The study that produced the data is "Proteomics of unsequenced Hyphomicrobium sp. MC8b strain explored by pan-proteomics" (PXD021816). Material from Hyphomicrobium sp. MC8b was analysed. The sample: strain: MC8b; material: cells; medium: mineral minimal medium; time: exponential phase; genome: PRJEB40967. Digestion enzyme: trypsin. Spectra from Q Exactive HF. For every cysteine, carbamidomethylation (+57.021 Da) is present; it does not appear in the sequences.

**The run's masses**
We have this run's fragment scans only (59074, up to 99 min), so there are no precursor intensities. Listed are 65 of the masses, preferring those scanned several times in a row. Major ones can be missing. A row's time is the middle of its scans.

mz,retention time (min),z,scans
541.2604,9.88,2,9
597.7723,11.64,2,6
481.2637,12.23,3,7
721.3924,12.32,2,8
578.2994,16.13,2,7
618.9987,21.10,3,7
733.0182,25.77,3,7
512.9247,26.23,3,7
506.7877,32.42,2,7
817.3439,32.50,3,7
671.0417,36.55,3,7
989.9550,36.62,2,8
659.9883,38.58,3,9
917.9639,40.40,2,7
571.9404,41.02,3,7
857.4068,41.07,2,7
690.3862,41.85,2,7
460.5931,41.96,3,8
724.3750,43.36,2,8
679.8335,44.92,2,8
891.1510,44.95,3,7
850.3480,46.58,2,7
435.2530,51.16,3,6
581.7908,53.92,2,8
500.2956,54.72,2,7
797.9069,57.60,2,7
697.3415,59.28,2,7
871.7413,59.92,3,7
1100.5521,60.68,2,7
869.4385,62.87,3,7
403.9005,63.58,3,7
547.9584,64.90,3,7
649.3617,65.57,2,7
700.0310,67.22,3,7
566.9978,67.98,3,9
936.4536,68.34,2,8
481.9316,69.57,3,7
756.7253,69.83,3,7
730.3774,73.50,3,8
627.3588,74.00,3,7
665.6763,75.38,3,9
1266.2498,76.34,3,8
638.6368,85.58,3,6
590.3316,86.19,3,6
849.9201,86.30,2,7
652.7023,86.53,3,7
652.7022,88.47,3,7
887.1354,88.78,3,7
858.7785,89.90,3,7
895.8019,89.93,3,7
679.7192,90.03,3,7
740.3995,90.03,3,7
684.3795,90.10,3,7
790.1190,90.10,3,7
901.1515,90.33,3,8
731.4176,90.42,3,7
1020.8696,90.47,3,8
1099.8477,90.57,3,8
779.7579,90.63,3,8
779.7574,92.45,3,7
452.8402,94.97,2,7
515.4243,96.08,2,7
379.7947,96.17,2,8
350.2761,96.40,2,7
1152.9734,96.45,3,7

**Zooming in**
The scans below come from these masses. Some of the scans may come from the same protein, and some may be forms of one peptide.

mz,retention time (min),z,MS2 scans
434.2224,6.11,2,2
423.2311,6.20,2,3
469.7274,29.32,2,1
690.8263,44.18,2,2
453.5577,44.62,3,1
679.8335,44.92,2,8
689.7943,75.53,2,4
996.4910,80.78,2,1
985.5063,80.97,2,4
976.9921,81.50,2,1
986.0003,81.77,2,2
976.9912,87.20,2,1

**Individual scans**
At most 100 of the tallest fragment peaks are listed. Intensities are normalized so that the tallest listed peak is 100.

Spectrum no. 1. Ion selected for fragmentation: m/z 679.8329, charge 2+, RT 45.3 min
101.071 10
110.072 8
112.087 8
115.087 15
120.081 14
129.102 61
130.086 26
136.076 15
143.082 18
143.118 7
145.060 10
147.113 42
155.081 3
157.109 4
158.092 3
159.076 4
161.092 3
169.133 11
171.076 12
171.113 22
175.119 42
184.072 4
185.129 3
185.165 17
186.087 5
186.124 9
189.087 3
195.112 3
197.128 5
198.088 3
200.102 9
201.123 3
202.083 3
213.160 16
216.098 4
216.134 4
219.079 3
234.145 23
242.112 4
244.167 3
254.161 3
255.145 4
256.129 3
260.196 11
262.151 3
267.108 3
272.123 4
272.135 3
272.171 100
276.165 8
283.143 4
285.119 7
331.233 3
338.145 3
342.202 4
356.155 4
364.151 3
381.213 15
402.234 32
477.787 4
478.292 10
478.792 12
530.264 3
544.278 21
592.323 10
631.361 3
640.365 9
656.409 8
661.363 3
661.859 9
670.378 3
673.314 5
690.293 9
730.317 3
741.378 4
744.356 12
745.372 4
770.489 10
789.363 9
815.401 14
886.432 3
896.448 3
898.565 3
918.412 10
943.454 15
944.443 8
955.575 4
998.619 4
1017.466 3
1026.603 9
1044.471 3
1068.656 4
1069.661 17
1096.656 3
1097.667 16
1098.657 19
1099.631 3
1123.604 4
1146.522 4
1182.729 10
Ranked matches:
1. LGSGTGAAAEYFSK | confident, 99%
Fragment annotation: [(147.113, "y1+"), (234.145, "y2+"), (381.213, "y3+"), (673.314, "y5+"), (744.356, "y6+"), (886.432, "y8+"), (943.454, "y9+"), (171.113, "b2+"), (544.278, "b7+"), (129.102, "y1-H2O+"), (130.086, "y1-NH3+"), (216.134, "y2-H2O+"), (143.118, "a2+"), (184.072, "int GSG-H2O"), (198.088, "int GTG-H2O"), (200.102, "int GAA"), (202.083, "int GSG"), (216.098, "int GTG"), (272.123, "int AAE"), (364.151, "int AEY"), (120.081, "immonium F"), (136.076, "immonium Y")]

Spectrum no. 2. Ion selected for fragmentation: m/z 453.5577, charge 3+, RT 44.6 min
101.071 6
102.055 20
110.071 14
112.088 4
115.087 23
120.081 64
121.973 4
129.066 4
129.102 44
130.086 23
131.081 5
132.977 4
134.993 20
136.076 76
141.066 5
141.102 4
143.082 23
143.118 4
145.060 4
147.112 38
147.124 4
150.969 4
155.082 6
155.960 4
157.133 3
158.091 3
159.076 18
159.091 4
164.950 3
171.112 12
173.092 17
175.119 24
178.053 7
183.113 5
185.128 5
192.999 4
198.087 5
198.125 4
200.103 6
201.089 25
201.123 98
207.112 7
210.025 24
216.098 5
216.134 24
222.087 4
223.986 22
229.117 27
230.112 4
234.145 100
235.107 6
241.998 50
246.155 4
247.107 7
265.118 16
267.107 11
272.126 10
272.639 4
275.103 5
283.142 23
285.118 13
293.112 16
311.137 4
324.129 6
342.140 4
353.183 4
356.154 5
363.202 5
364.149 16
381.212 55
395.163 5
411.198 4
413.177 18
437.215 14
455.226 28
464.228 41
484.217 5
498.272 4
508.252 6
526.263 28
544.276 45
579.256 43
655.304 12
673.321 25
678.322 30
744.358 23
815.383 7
The same neutral mass as scan 1, at another charge. Shared peaks include scan 1's b2+, b7+, y1+, y2+, y3+, y5+ and y6+.
Ranked matches:
1. LGSGTGAAAEYFSK | confident, 99%
Fragment annotation: [(147.112, "y1+"), (234.145, "y2+"), (381.212, "y3+"), (272.639, "y4++"), (673.321, "y5+"), (744.358, "y6+"), (171.112, "b2+"), (544.276, "b7+"), (815.383, "b10+"), (129.102, "y1-H2O+"), (130.086, "y1-NH3+"), (216.134, "y2-H2O+"), (363.202, "y3-H2O+"), (655.304, "y5-H2O+"), (455.226, "b6-H2O+"), (526.263, "b7-H2O+"), (143.118, "a2+"), (198.087, "int GTG-H2O"), (200.103, "int GAA"), (216.098, "int GTG"), (230.112, "int TGA"), (272.126, "int AAE"), (364.149, "int AEY"), (102.055, "immonium E"), (120.081, "immonium F"), (136.076, "immonium Y")]

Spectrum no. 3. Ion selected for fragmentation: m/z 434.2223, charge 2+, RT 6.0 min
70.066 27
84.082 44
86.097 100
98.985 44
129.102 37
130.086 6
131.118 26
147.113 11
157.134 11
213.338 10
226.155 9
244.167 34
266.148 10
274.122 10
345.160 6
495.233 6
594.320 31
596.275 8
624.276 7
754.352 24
Ranked matches:
1. LCAKEPK, carrying a sodium ion in place of a proton (+21.982 Da) at an undetermined site | probable, 90%
Fragment annotation: [(147.113, "y1+"), (244.167, "y2+"), (594.320, "y5+"), (754.352, "y6+"), (274.122, "b2+"), (345.160, "b3+"), (624.276, "b5+"), (129.102, "y1-H2O+"), (130.086, "y1-NH3+"), (226.155, "y2-H2O+"), (70.066, "immonium P"), (84.082, "immonium K-NH3"), (86.097, "immonium L/I")]

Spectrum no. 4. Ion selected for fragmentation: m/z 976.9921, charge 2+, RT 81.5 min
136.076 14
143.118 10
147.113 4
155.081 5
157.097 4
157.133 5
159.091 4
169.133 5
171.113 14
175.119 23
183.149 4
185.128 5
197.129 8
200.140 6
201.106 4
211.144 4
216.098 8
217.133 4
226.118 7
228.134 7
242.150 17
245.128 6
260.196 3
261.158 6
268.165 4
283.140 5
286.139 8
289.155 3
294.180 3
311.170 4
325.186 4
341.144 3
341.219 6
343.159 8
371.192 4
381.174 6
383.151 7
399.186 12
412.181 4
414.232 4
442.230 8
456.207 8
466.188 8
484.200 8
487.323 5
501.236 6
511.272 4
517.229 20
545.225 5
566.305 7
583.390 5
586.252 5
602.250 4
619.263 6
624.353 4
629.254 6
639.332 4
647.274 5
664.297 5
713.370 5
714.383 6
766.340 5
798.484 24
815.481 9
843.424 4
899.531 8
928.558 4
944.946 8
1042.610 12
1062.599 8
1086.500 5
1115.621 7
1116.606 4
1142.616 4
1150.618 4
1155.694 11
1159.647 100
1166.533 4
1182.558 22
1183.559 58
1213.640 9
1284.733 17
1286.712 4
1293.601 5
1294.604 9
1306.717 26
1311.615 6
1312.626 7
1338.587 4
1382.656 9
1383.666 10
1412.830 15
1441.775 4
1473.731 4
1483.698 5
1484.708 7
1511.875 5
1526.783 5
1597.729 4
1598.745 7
Ranked matches: not identified

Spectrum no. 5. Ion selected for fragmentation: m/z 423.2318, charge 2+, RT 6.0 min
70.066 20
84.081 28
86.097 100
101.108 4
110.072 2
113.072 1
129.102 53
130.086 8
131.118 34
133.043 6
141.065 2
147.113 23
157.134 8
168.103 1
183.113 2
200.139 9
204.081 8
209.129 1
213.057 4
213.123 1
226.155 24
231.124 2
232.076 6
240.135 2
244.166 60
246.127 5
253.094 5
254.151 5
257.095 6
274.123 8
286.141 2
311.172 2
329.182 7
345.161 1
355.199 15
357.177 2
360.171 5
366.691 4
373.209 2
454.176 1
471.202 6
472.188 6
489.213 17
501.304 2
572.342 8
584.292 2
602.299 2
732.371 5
Compared with scan 3, the neutral mass is about 21.98 Da lighter. Recurring here: that scan's b2+, b3+, y1+ and y2+. Moved by the same mass: that scan's b5+ to 602.299, y5+ to 572.342, y6+ to 732.371.
Ranked matches:
1. LCAKEPK | confident, 99%
Fragment annotation: [(147.113, "y1+"), (244.166, "y2+"), (373.209, "y3+"), (501.304, "y4+"), (572.342, "y5+"), (732.371, "y6+"), (366.691, "y6++"), (274.123, "b2+"), (345.161, "b3+"), (602.299, "b5+"), (129.102, "y1-H2O+"), (130.086, "y1-NH3+"), (226.155, "y2-H2O+"), (355.199, "y3-H2O+"), (584.292, "b5-H2O+"), (246.127, "a2+"), (200.139, "int AK"), (204.081, "int CA-CO"), (232.076, "int CA"), (311.172, "int AKE-H2O"), (329.182, "int AKE"), (360.171, "int CAK"), (489.213, "int CAKE"), (70.066, "immonium P"), (84.081, "immonium K-NH3"), (86.097, "immonium L/I"), (101.108, "immonium K"), (133.043, "immonium C(cam)")]

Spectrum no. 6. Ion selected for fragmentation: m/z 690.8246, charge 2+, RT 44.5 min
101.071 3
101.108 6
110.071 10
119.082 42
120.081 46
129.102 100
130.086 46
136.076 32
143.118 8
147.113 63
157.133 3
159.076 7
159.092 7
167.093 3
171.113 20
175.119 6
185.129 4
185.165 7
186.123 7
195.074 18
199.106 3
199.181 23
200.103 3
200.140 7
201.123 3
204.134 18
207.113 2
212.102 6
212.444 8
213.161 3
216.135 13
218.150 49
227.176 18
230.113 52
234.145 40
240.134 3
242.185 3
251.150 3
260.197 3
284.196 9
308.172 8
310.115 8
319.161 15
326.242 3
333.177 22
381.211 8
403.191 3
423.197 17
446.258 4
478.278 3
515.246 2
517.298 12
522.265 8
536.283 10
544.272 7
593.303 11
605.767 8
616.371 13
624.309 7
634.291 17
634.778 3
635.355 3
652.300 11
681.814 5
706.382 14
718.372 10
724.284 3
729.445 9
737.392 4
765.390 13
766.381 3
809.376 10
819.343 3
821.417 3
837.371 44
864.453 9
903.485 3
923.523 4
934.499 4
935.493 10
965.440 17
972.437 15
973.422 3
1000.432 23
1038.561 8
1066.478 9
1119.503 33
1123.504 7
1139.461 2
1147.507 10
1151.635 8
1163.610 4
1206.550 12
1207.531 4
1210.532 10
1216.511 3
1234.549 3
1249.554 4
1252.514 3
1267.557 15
Against scan 2, this peptide measures about 21.98 Da heavier. The peaks in common include scan 2's b2+, b7+, y1+, y2+ and y3+. Shifted by that mass: that scan's b10+ to 837.371.
Ranked matches:
1. LGSGTGAAAEYFSK + a sodium ion in place of a proton (+21.982 Da) (site open) | probable, 90%
Fragment annotation: [(147.113, "y1+"), (234.145, "y2+"), (381.211, "y3+"), (965.440, "y9+"), (1066.478, "y10+"), (1123.504, "y11+"), (1210.532, "y12+"), (605.767, "y12++"), (1267.557, "y13+"), (634.291, "y13++"), (171.113, "b2+"), (544.272, "b7+"), (837.371, "b10+"), (1000.432, "b11+"), (1147.507, "b12+"), (1234.549, "b13+"), (129.102, "y1-H2O+"), (130.086, "y1-NH3+"), (216.135, "y2-H2O+"), (1249.554, "y13-H2O+"), (240.134, "b3-H2O+"), (1216.511, "b13-H2O+"), (143.118, "a2+"), (809.376, "a10+"), (972.437, "a11+"), (1119.503, "a12+"), (681.814, "p-H2O++"), (200.103, "int GAA"), (212.102, "int TGA-H2O"), (230.113, "int TGA"), (101.108, "immonium K"), (120.081, "immonium F"), (136.076, "immonium Y")]

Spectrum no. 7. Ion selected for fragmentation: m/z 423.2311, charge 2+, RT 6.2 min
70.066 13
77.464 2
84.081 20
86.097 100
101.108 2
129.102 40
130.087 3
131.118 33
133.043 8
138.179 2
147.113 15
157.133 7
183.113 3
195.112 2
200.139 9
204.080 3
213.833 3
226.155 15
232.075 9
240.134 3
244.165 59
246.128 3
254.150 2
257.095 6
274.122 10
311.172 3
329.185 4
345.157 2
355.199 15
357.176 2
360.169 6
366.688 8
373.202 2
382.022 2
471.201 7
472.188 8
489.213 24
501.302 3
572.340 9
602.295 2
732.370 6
The same precursor as scan 5 and at about the same time. Shared peaks include that scan's b5+, y1+, y2+, y3+, y4+, y5+, y6+ and y6++.
Ranked matches:
1. LCAKEPK | confident, 99%
Fragment annotation: [(147.113, "y1+"), (244.165, "y2+"), (373.202, "y3+"), (501.302, "y4+"), (572.340, "y5+"), (732.370, "y6+"), (366.688, "y6++"), (274.122, "b2+"), (345.157, "b3+"), (602.295, "b5+"), (129.102, "y1-H2O+"), (130.087, "y1-NH3+"), (226.155, "y2-H2O+"), (355.199, "y3-H2O+"), (246.128, "a2+"), (200.139, "int AK"), (204.080, "int CA-CO"), (232.075, "int CA"), (360.169, "int CAK"), (489.213, "int CAKE"), (70.066, "immonium P"), (84.081, "immonium K-NH3"), (86.097, "immonium L/I"), (101.108, "immonium K"), (133.043, "immonium C(cam)")]

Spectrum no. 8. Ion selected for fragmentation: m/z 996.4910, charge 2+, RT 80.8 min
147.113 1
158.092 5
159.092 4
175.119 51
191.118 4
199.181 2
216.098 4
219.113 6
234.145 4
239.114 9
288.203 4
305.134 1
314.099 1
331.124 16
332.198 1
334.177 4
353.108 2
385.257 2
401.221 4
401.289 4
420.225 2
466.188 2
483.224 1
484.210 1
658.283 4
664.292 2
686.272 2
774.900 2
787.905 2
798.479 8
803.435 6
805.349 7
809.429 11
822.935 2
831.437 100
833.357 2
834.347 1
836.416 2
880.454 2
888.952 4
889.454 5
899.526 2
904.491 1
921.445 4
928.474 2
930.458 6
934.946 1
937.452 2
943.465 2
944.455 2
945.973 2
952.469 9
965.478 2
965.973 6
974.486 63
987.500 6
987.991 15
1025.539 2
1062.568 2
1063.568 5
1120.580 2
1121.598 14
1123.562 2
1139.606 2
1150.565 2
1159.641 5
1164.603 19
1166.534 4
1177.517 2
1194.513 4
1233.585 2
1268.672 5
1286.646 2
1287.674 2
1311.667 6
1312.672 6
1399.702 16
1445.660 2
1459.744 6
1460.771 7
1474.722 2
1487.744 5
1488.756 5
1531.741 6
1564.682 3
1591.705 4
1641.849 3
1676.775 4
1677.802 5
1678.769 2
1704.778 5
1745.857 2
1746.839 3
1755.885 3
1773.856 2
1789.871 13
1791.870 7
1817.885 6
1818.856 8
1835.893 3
Ranked matches:
1. TNDLGYFPYTPATQLIR + a sodium ion in place of a proton (+21.982 Da) (site open) | probable, 90%
Fragment annotation: [(175.119, "y1+"), (288.203, "y2+"), (401.289, "y3+"), (798.479, "y7+"), (899.526, "y8+"), (1159.641, "y10+"), (888.952, "y15++"), (945.973, "y16++"), (216.098, "b2+"), (353.108, "b3+"), (466.188, "b4+"), (686.272, "b6+"), (833.357, "b7+"), (1194.513, "b10+"), (1591.705, "b14+"), (1704.778, "b15+"), (1817.885, "b16+"), (158.092, "y1-NH3+"), (880.454, "y15-NH3++"), (937.452, "y16-NH3++"), (1445.660, "b13-H2O+"), (658.283, "a6+"), (805.349, "a7+"), (1789.871, "a16+"), (987.500, "p-H2O++"), (987.991, "p-NH3++"), (334.177, "int LGY"), (889.454, "y15++ isotope")]

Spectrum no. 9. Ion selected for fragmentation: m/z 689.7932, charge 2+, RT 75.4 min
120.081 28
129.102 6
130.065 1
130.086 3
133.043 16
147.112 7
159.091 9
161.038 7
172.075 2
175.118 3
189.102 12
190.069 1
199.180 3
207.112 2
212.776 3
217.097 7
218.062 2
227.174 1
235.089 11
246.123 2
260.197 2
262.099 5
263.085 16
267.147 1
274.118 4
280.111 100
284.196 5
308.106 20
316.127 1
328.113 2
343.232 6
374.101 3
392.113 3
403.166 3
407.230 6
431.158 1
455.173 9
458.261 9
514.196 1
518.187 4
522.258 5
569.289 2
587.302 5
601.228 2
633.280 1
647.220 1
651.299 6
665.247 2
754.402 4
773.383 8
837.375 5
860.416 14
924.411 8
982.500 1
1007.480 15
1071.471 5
Ranked matches:
1. CFFSWEDM(+15.99)IK | confident, 99%
Fragment annotation: [(147.112, "y1+"), (260.197, "y2+"), (407.230, "y3+"), (522.258, "y4+"), (651.299, "y5+"), (837.375, "y6+"), (924.411, "y7+"), (1071.471, "y8+"), (308.106, "b2+"), (455.173, "b3+"), (129.102, "y1-H2O+"), (130.086, "y1-NH3+"), (343.232, "y3-CH4SO+"), (458.261, "y4-CH4SO+"), (587.302, "y5-CH4SO+"), (773.383, "y6-CH4SO+"), (860.416, "y7-CH4SO+"), (1007.480, "y8-CH4SO+"), (133.043, "a1+"), (280.111, "a2+"), (246.123, "int SW-CO"), (274.118, "int SW"), (316.127, "int WE"), (374.101, "int EDM(+15.99)-H2O"), (392.113, "int EDM(+15.99)"), (431.158, "int WED"), (518.187, "int SWED"), (120.081, "immonium F"), (159.091, "immonium W")]

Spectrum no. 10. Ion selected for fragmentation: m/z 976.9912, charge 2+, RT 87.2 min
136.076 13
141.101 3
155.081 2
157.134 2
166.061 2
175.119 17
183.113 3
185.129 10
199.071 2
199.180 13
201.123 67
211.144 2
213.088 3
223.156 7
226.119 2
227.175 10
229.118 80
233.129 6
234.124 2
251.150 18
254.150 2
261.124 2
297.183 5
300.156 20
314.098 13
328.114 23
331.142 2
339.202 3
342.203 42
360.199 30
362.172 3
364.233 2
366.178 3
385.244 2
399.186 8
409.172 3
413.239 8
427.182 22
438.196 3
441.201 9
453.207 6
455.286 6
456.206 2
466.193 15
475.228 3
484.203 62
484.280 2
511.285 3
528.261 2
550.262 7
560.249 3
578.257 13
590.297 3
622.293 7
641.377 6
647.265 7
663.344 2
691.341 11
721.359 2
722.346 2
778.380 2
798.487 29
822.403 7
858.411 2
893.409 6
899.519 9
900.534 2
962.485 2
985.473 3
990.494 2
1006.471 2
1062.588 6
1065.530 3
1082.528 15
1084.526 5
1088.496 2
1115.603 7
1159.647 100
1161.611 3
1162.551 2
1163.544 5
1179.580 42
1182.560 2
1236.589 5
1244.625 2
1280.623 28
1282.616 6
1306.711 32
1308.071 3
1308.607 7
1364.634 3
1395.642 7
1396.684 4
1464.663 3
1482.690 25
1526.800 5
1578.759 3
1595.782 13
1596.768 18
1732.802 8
Against scan 8, the neutral mass is about 39.00 Da lighter. The peaks in common include scan 8's y1+, y7+ and y10+. Moved by the same mass: scan 8's b4+ to 427.182, b6+ to 647.265.
Ranked matches:
1. TN(-17.03)DLGYFPYTPATQLIR | likely, 70%
Fragment annotation: [(175.119, "y1+"), (798.487, "y7+"), (1062.588, "y9+"), (1159.647, "y10+"), (1306.711, "y11+"), (1526.800, "y13+"), (199.071, "b2+"), (314.098, "b3+"), (427.182, "b4+"), (484.203, "b5+"), (647.265, "b6+"), (409.172, "b4-H2O+"), (466.193, "b5-H2O+"), (399.186, "a4+"), (456.206, "a5+"), (362.172, "int PYT"), (511.285, "int PATQL"), (136.076, "immonium Y")]

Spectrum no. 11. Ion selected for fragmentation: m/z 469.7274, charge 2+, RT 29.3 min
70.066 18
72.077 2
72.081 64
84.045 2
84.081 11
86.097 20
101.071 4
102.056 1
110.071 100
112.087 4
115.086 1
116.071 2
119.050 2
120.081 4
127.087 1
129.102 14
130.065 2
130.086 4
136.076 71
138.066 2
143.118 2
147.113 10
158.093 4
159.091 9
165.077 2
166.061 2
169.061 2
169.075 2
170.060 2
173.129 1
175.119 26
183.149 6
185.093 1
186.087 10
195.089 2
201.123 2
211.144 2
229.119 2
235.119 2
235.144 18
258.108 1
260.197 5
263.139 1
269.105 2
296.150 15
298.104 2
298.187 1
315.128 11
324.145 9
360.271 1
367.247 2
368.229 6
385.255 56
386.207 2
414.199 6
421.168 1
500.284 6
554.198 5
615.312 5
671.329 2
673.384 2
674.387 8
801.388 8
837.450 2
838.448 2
Ranked matches:
1. HWDDPIR | confident, 99%
Fragment annotation: [(175.119, "y1+"), (385.255, "y3+"), (500.284, "y4+"), (615.312, "y5+"), (801.388, "y6+"), (324.145, "b2+"), (554.198, "b4+"), (158.093, "y1-NH3+"), (367.247, "y3-H2O+"), (368.229, "y3-NH3+"), (296.150, "a2+"), (183.149, "int PI-CO"), (211.144, "int PI"), (70.066, "immonium P"), (86.097, "immonium L/I"), (110.071, "immonium H"), (112.087, "immonium R-NH3"), (159.091, "immonium W")]

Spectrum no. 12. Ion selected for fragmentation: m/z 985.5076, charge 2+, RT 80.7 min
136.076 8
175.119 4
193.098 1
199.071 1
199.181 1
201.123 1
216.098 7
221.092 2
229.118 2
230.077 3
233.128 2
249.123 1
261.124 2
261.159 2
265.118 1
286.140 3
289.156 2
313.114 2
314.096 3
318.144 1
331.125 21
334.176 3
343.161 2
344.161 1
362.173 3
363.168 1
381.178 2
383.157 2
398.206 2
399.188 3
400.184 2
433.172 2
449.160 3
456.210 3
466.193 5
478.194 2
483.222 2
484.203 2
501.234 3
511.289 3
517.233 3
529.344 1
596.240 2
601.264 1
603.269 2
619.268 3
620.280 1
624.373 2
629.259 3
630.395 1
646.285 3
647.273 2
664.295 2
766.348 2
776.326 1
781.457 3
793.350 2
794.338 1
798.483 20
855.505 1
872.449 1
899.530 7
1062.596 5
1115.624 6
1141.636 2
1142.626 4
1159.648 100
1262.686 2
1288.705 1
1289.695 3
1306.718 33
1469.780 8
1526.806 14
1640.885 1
Compared with scan 8, this peptide measures about 21.97 Da lighter. The peaks in common include scan 8's b2+, y1+, y7+, y8+ and y10+. Shifted by that mass: scan 8's b6+ to 664.295.
Ranked matches:
1. TNDLGYFPYTPATQLIR | confident, 99%
Fragment annotation: [(175.119, "y1+"), (529.344, "y4+"), (630.395, "y5+"), (798.483, "y7+"), (899.530, "y8+"), (1062.596, "y9+"), (1159.648, "y10+"), (1306.718, "y11+"), (1469.780, "y12+"), (1526.806, "y13+"), (216.098, "b2+"), (331.125, "b3+"), (501.234, "b5+"), (664.295, "b6+"), (781.457, "y7-NH3+"), (1141.636, "y10-H2O+"), (1142.626, "y10-NH3+"), (1288.705, "y11-H2O+"), (1289.695, "y11-NH3+"), (199.071, "b2-NH3+"), (313.114, "b3-H2O+"), (314.096, "b3-NH3+"), (483.222, "b5-H2O+"), (484.203, "b5-NH3+"), (646.285, "b6-H2O+"), (647.273, "b6-NH3+"), (793.350, "b7-H2O+"), (794.338, "b7-NH3+"), (193.098, "int GY-CO"), (201.123, "int DL-CO"), (221.092, "int GY"), (229.118, "int DL"), (230.077, "int ND"), (233.128, "int PY-CO"), (261.124, "int PY"), (265.118, "int YT"), (286.140, "int DLG"), (334.176, "int LGY"), (343.161, "int NDL"), (344.161, "int PYT-H2O"), (362.173, "int PYT"), (398.206, "int PATQ"), (400.184, "int NDLG"), (511.289, "int PATQL"), (624.373, "int PATQLI"), (136.076, "immonium Y")]

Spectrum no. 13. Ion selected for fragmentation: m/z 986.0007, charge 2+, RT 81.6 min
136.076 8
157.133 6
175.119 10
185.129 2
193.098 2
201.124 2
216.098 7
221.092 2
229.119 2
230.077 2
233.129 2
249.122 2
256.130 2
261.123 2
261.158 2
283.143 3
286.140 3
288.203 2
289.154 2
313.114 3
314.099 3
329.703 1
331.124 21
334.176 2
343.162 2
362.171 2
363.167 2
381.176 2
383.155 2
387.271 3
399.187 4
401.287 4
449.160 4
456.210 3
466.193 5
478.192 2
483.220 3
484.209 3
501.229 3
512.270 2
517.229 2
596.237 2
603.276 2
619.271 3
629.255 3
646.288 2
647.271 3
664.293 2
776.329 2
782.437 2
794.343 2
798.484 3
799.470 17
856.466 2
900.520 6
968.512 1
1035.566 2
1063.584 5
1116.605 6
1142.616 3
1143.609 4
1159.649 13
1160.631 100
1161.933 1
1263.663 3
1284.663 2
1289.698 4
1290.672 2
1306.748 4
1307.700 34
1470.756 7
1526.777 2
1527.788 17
Compared with scan 12, the neutral mass is about 0.99 Da heavier. Recurring here: scan 12's b2+, b3+, b5+, b6+ and y1+. Shifted by that mass: that scan's y7+ to 799.470, y8+ to 900.520, y9+ to 1063.584, y10+ to 1160.631, y11+ to 1307.700.
Ranked matches:
1. TNDLGYFPYTPATQ(+0.98)LIR | probable, 95%
Fragment annotation: [(175.119, "y1+"), (288.203, "y2+"), (401.287, "y3+"), (799.470, "y7+"), (900.520, "y8+"), (1063.584, "y9+"), (1160.631, "y10+"), (1307.700, "y11+"), (1470.756, "y12+"), (1527.788, "y13+"), (216.098, "b2+"), (331.124, "b3+"), (501.229, "b5+"), (664.293, "b6+"), (782.437, "y7-NH3+"), (1142.616, "y10-H2O+"), (1143.609, "y10-NH3+"), (1289.698, "y11-H2O+"), (1290.672, "y11-NH3+"), (313.114, "b3-H2O+"), (314.099, "b3-NH3+"), (483.220, "b5-H2O+"), (484.209, "b5-NH3+"), (646.288, "b6-H2O+"), (647.271, "b6-NH3+"), (794.343, "b7-NH3+"), (193.098, "int GY-CO"), (201.124, "int DL-CO"), (221.092, "int GY"), (229.119, "int DL"), (230.077, "int ND"), (233.129, "int PY-CO"), (261.123, "int PY"), (286.140, "int DLG"), (334.176, "int LGY"), (343.162, "int NDL"), (362.171, "int PYT"), (399.187, "int PATQ(+0.98)"), (512.270, "int PATQ(+0.98)L"), (136.076, "immonium Y")]

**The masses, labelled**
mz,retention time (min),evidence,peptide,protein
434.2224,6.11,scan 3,LCAKEPK + a sodium ion in place of a proton (+21.982 Da) (site open),Serine--glyoxylate aminotransferase (A0A1I7NRR5)
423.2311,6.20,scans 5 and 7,LCAKEPK,Serine--glyoxylate aminotransferase (A0A1I7NRR5)
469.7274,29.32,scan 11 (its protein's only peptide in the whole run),HWDDPIR,fbp (rests on one peptide)
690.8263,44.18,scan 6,"LGSGTGAAAEYFSK and a sodium ion in place of a proton (+21.982 Da), position not fixed by the fragments",Serine--glyoxylate aminotransferase (A0A1I7NRR5)
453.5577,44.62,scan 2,LGSGTGAAAEYFSK,Serine--glyoxylate aminotransferase (A0A1I7NRR5)
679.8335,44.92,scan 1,LGSGTGAAAEYFSK,Serine--glyoxylate aminotransferase (A0A1I7NRR5)
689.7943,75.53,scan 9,CFFSWEDM(+15.99)IK,Serine--glyoxylate aminotransferase (A0A1I7NRR5)
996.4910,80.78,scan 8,"TNDLGYFPYTPATQLIR, carrying a sodium ion in place of a proton (+21.982 Da) at an undetermined site",Serine--glyoxylate aminotransferase (A0A1I7NRR5)
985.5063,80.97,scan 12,TNDLGYFPYTPATQLIR,Serine--glyoxylate aminotransferase (A0A1I7NRR5)
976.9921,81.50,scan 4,unknown,-
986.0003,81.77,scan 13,TNDLGYFPYTPATQ(+0.98)LIR,Serine--glyoxylate aminotransferase (A0A1I7NRR5)
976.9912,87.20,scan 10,TN(-17.03)DLGYFPYTPATQLIR (uncertain),"Serine--glyoxylate aminotransferase (A0A1I7NRR5), if the peptide is right"

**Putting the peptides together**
- Scans 1, 2, 3, 5, 6, 7, 8, 9, 12 and 13: 4 peptides of Serine--glyoxylate aminotransferase (SAMN04488557_3114, A0A1I7NRR5, Hyphomicrobium facile). These scans cover residues 227-253, 292-298 and 375-388 of its 405 residues. Scan 10 may belong here too.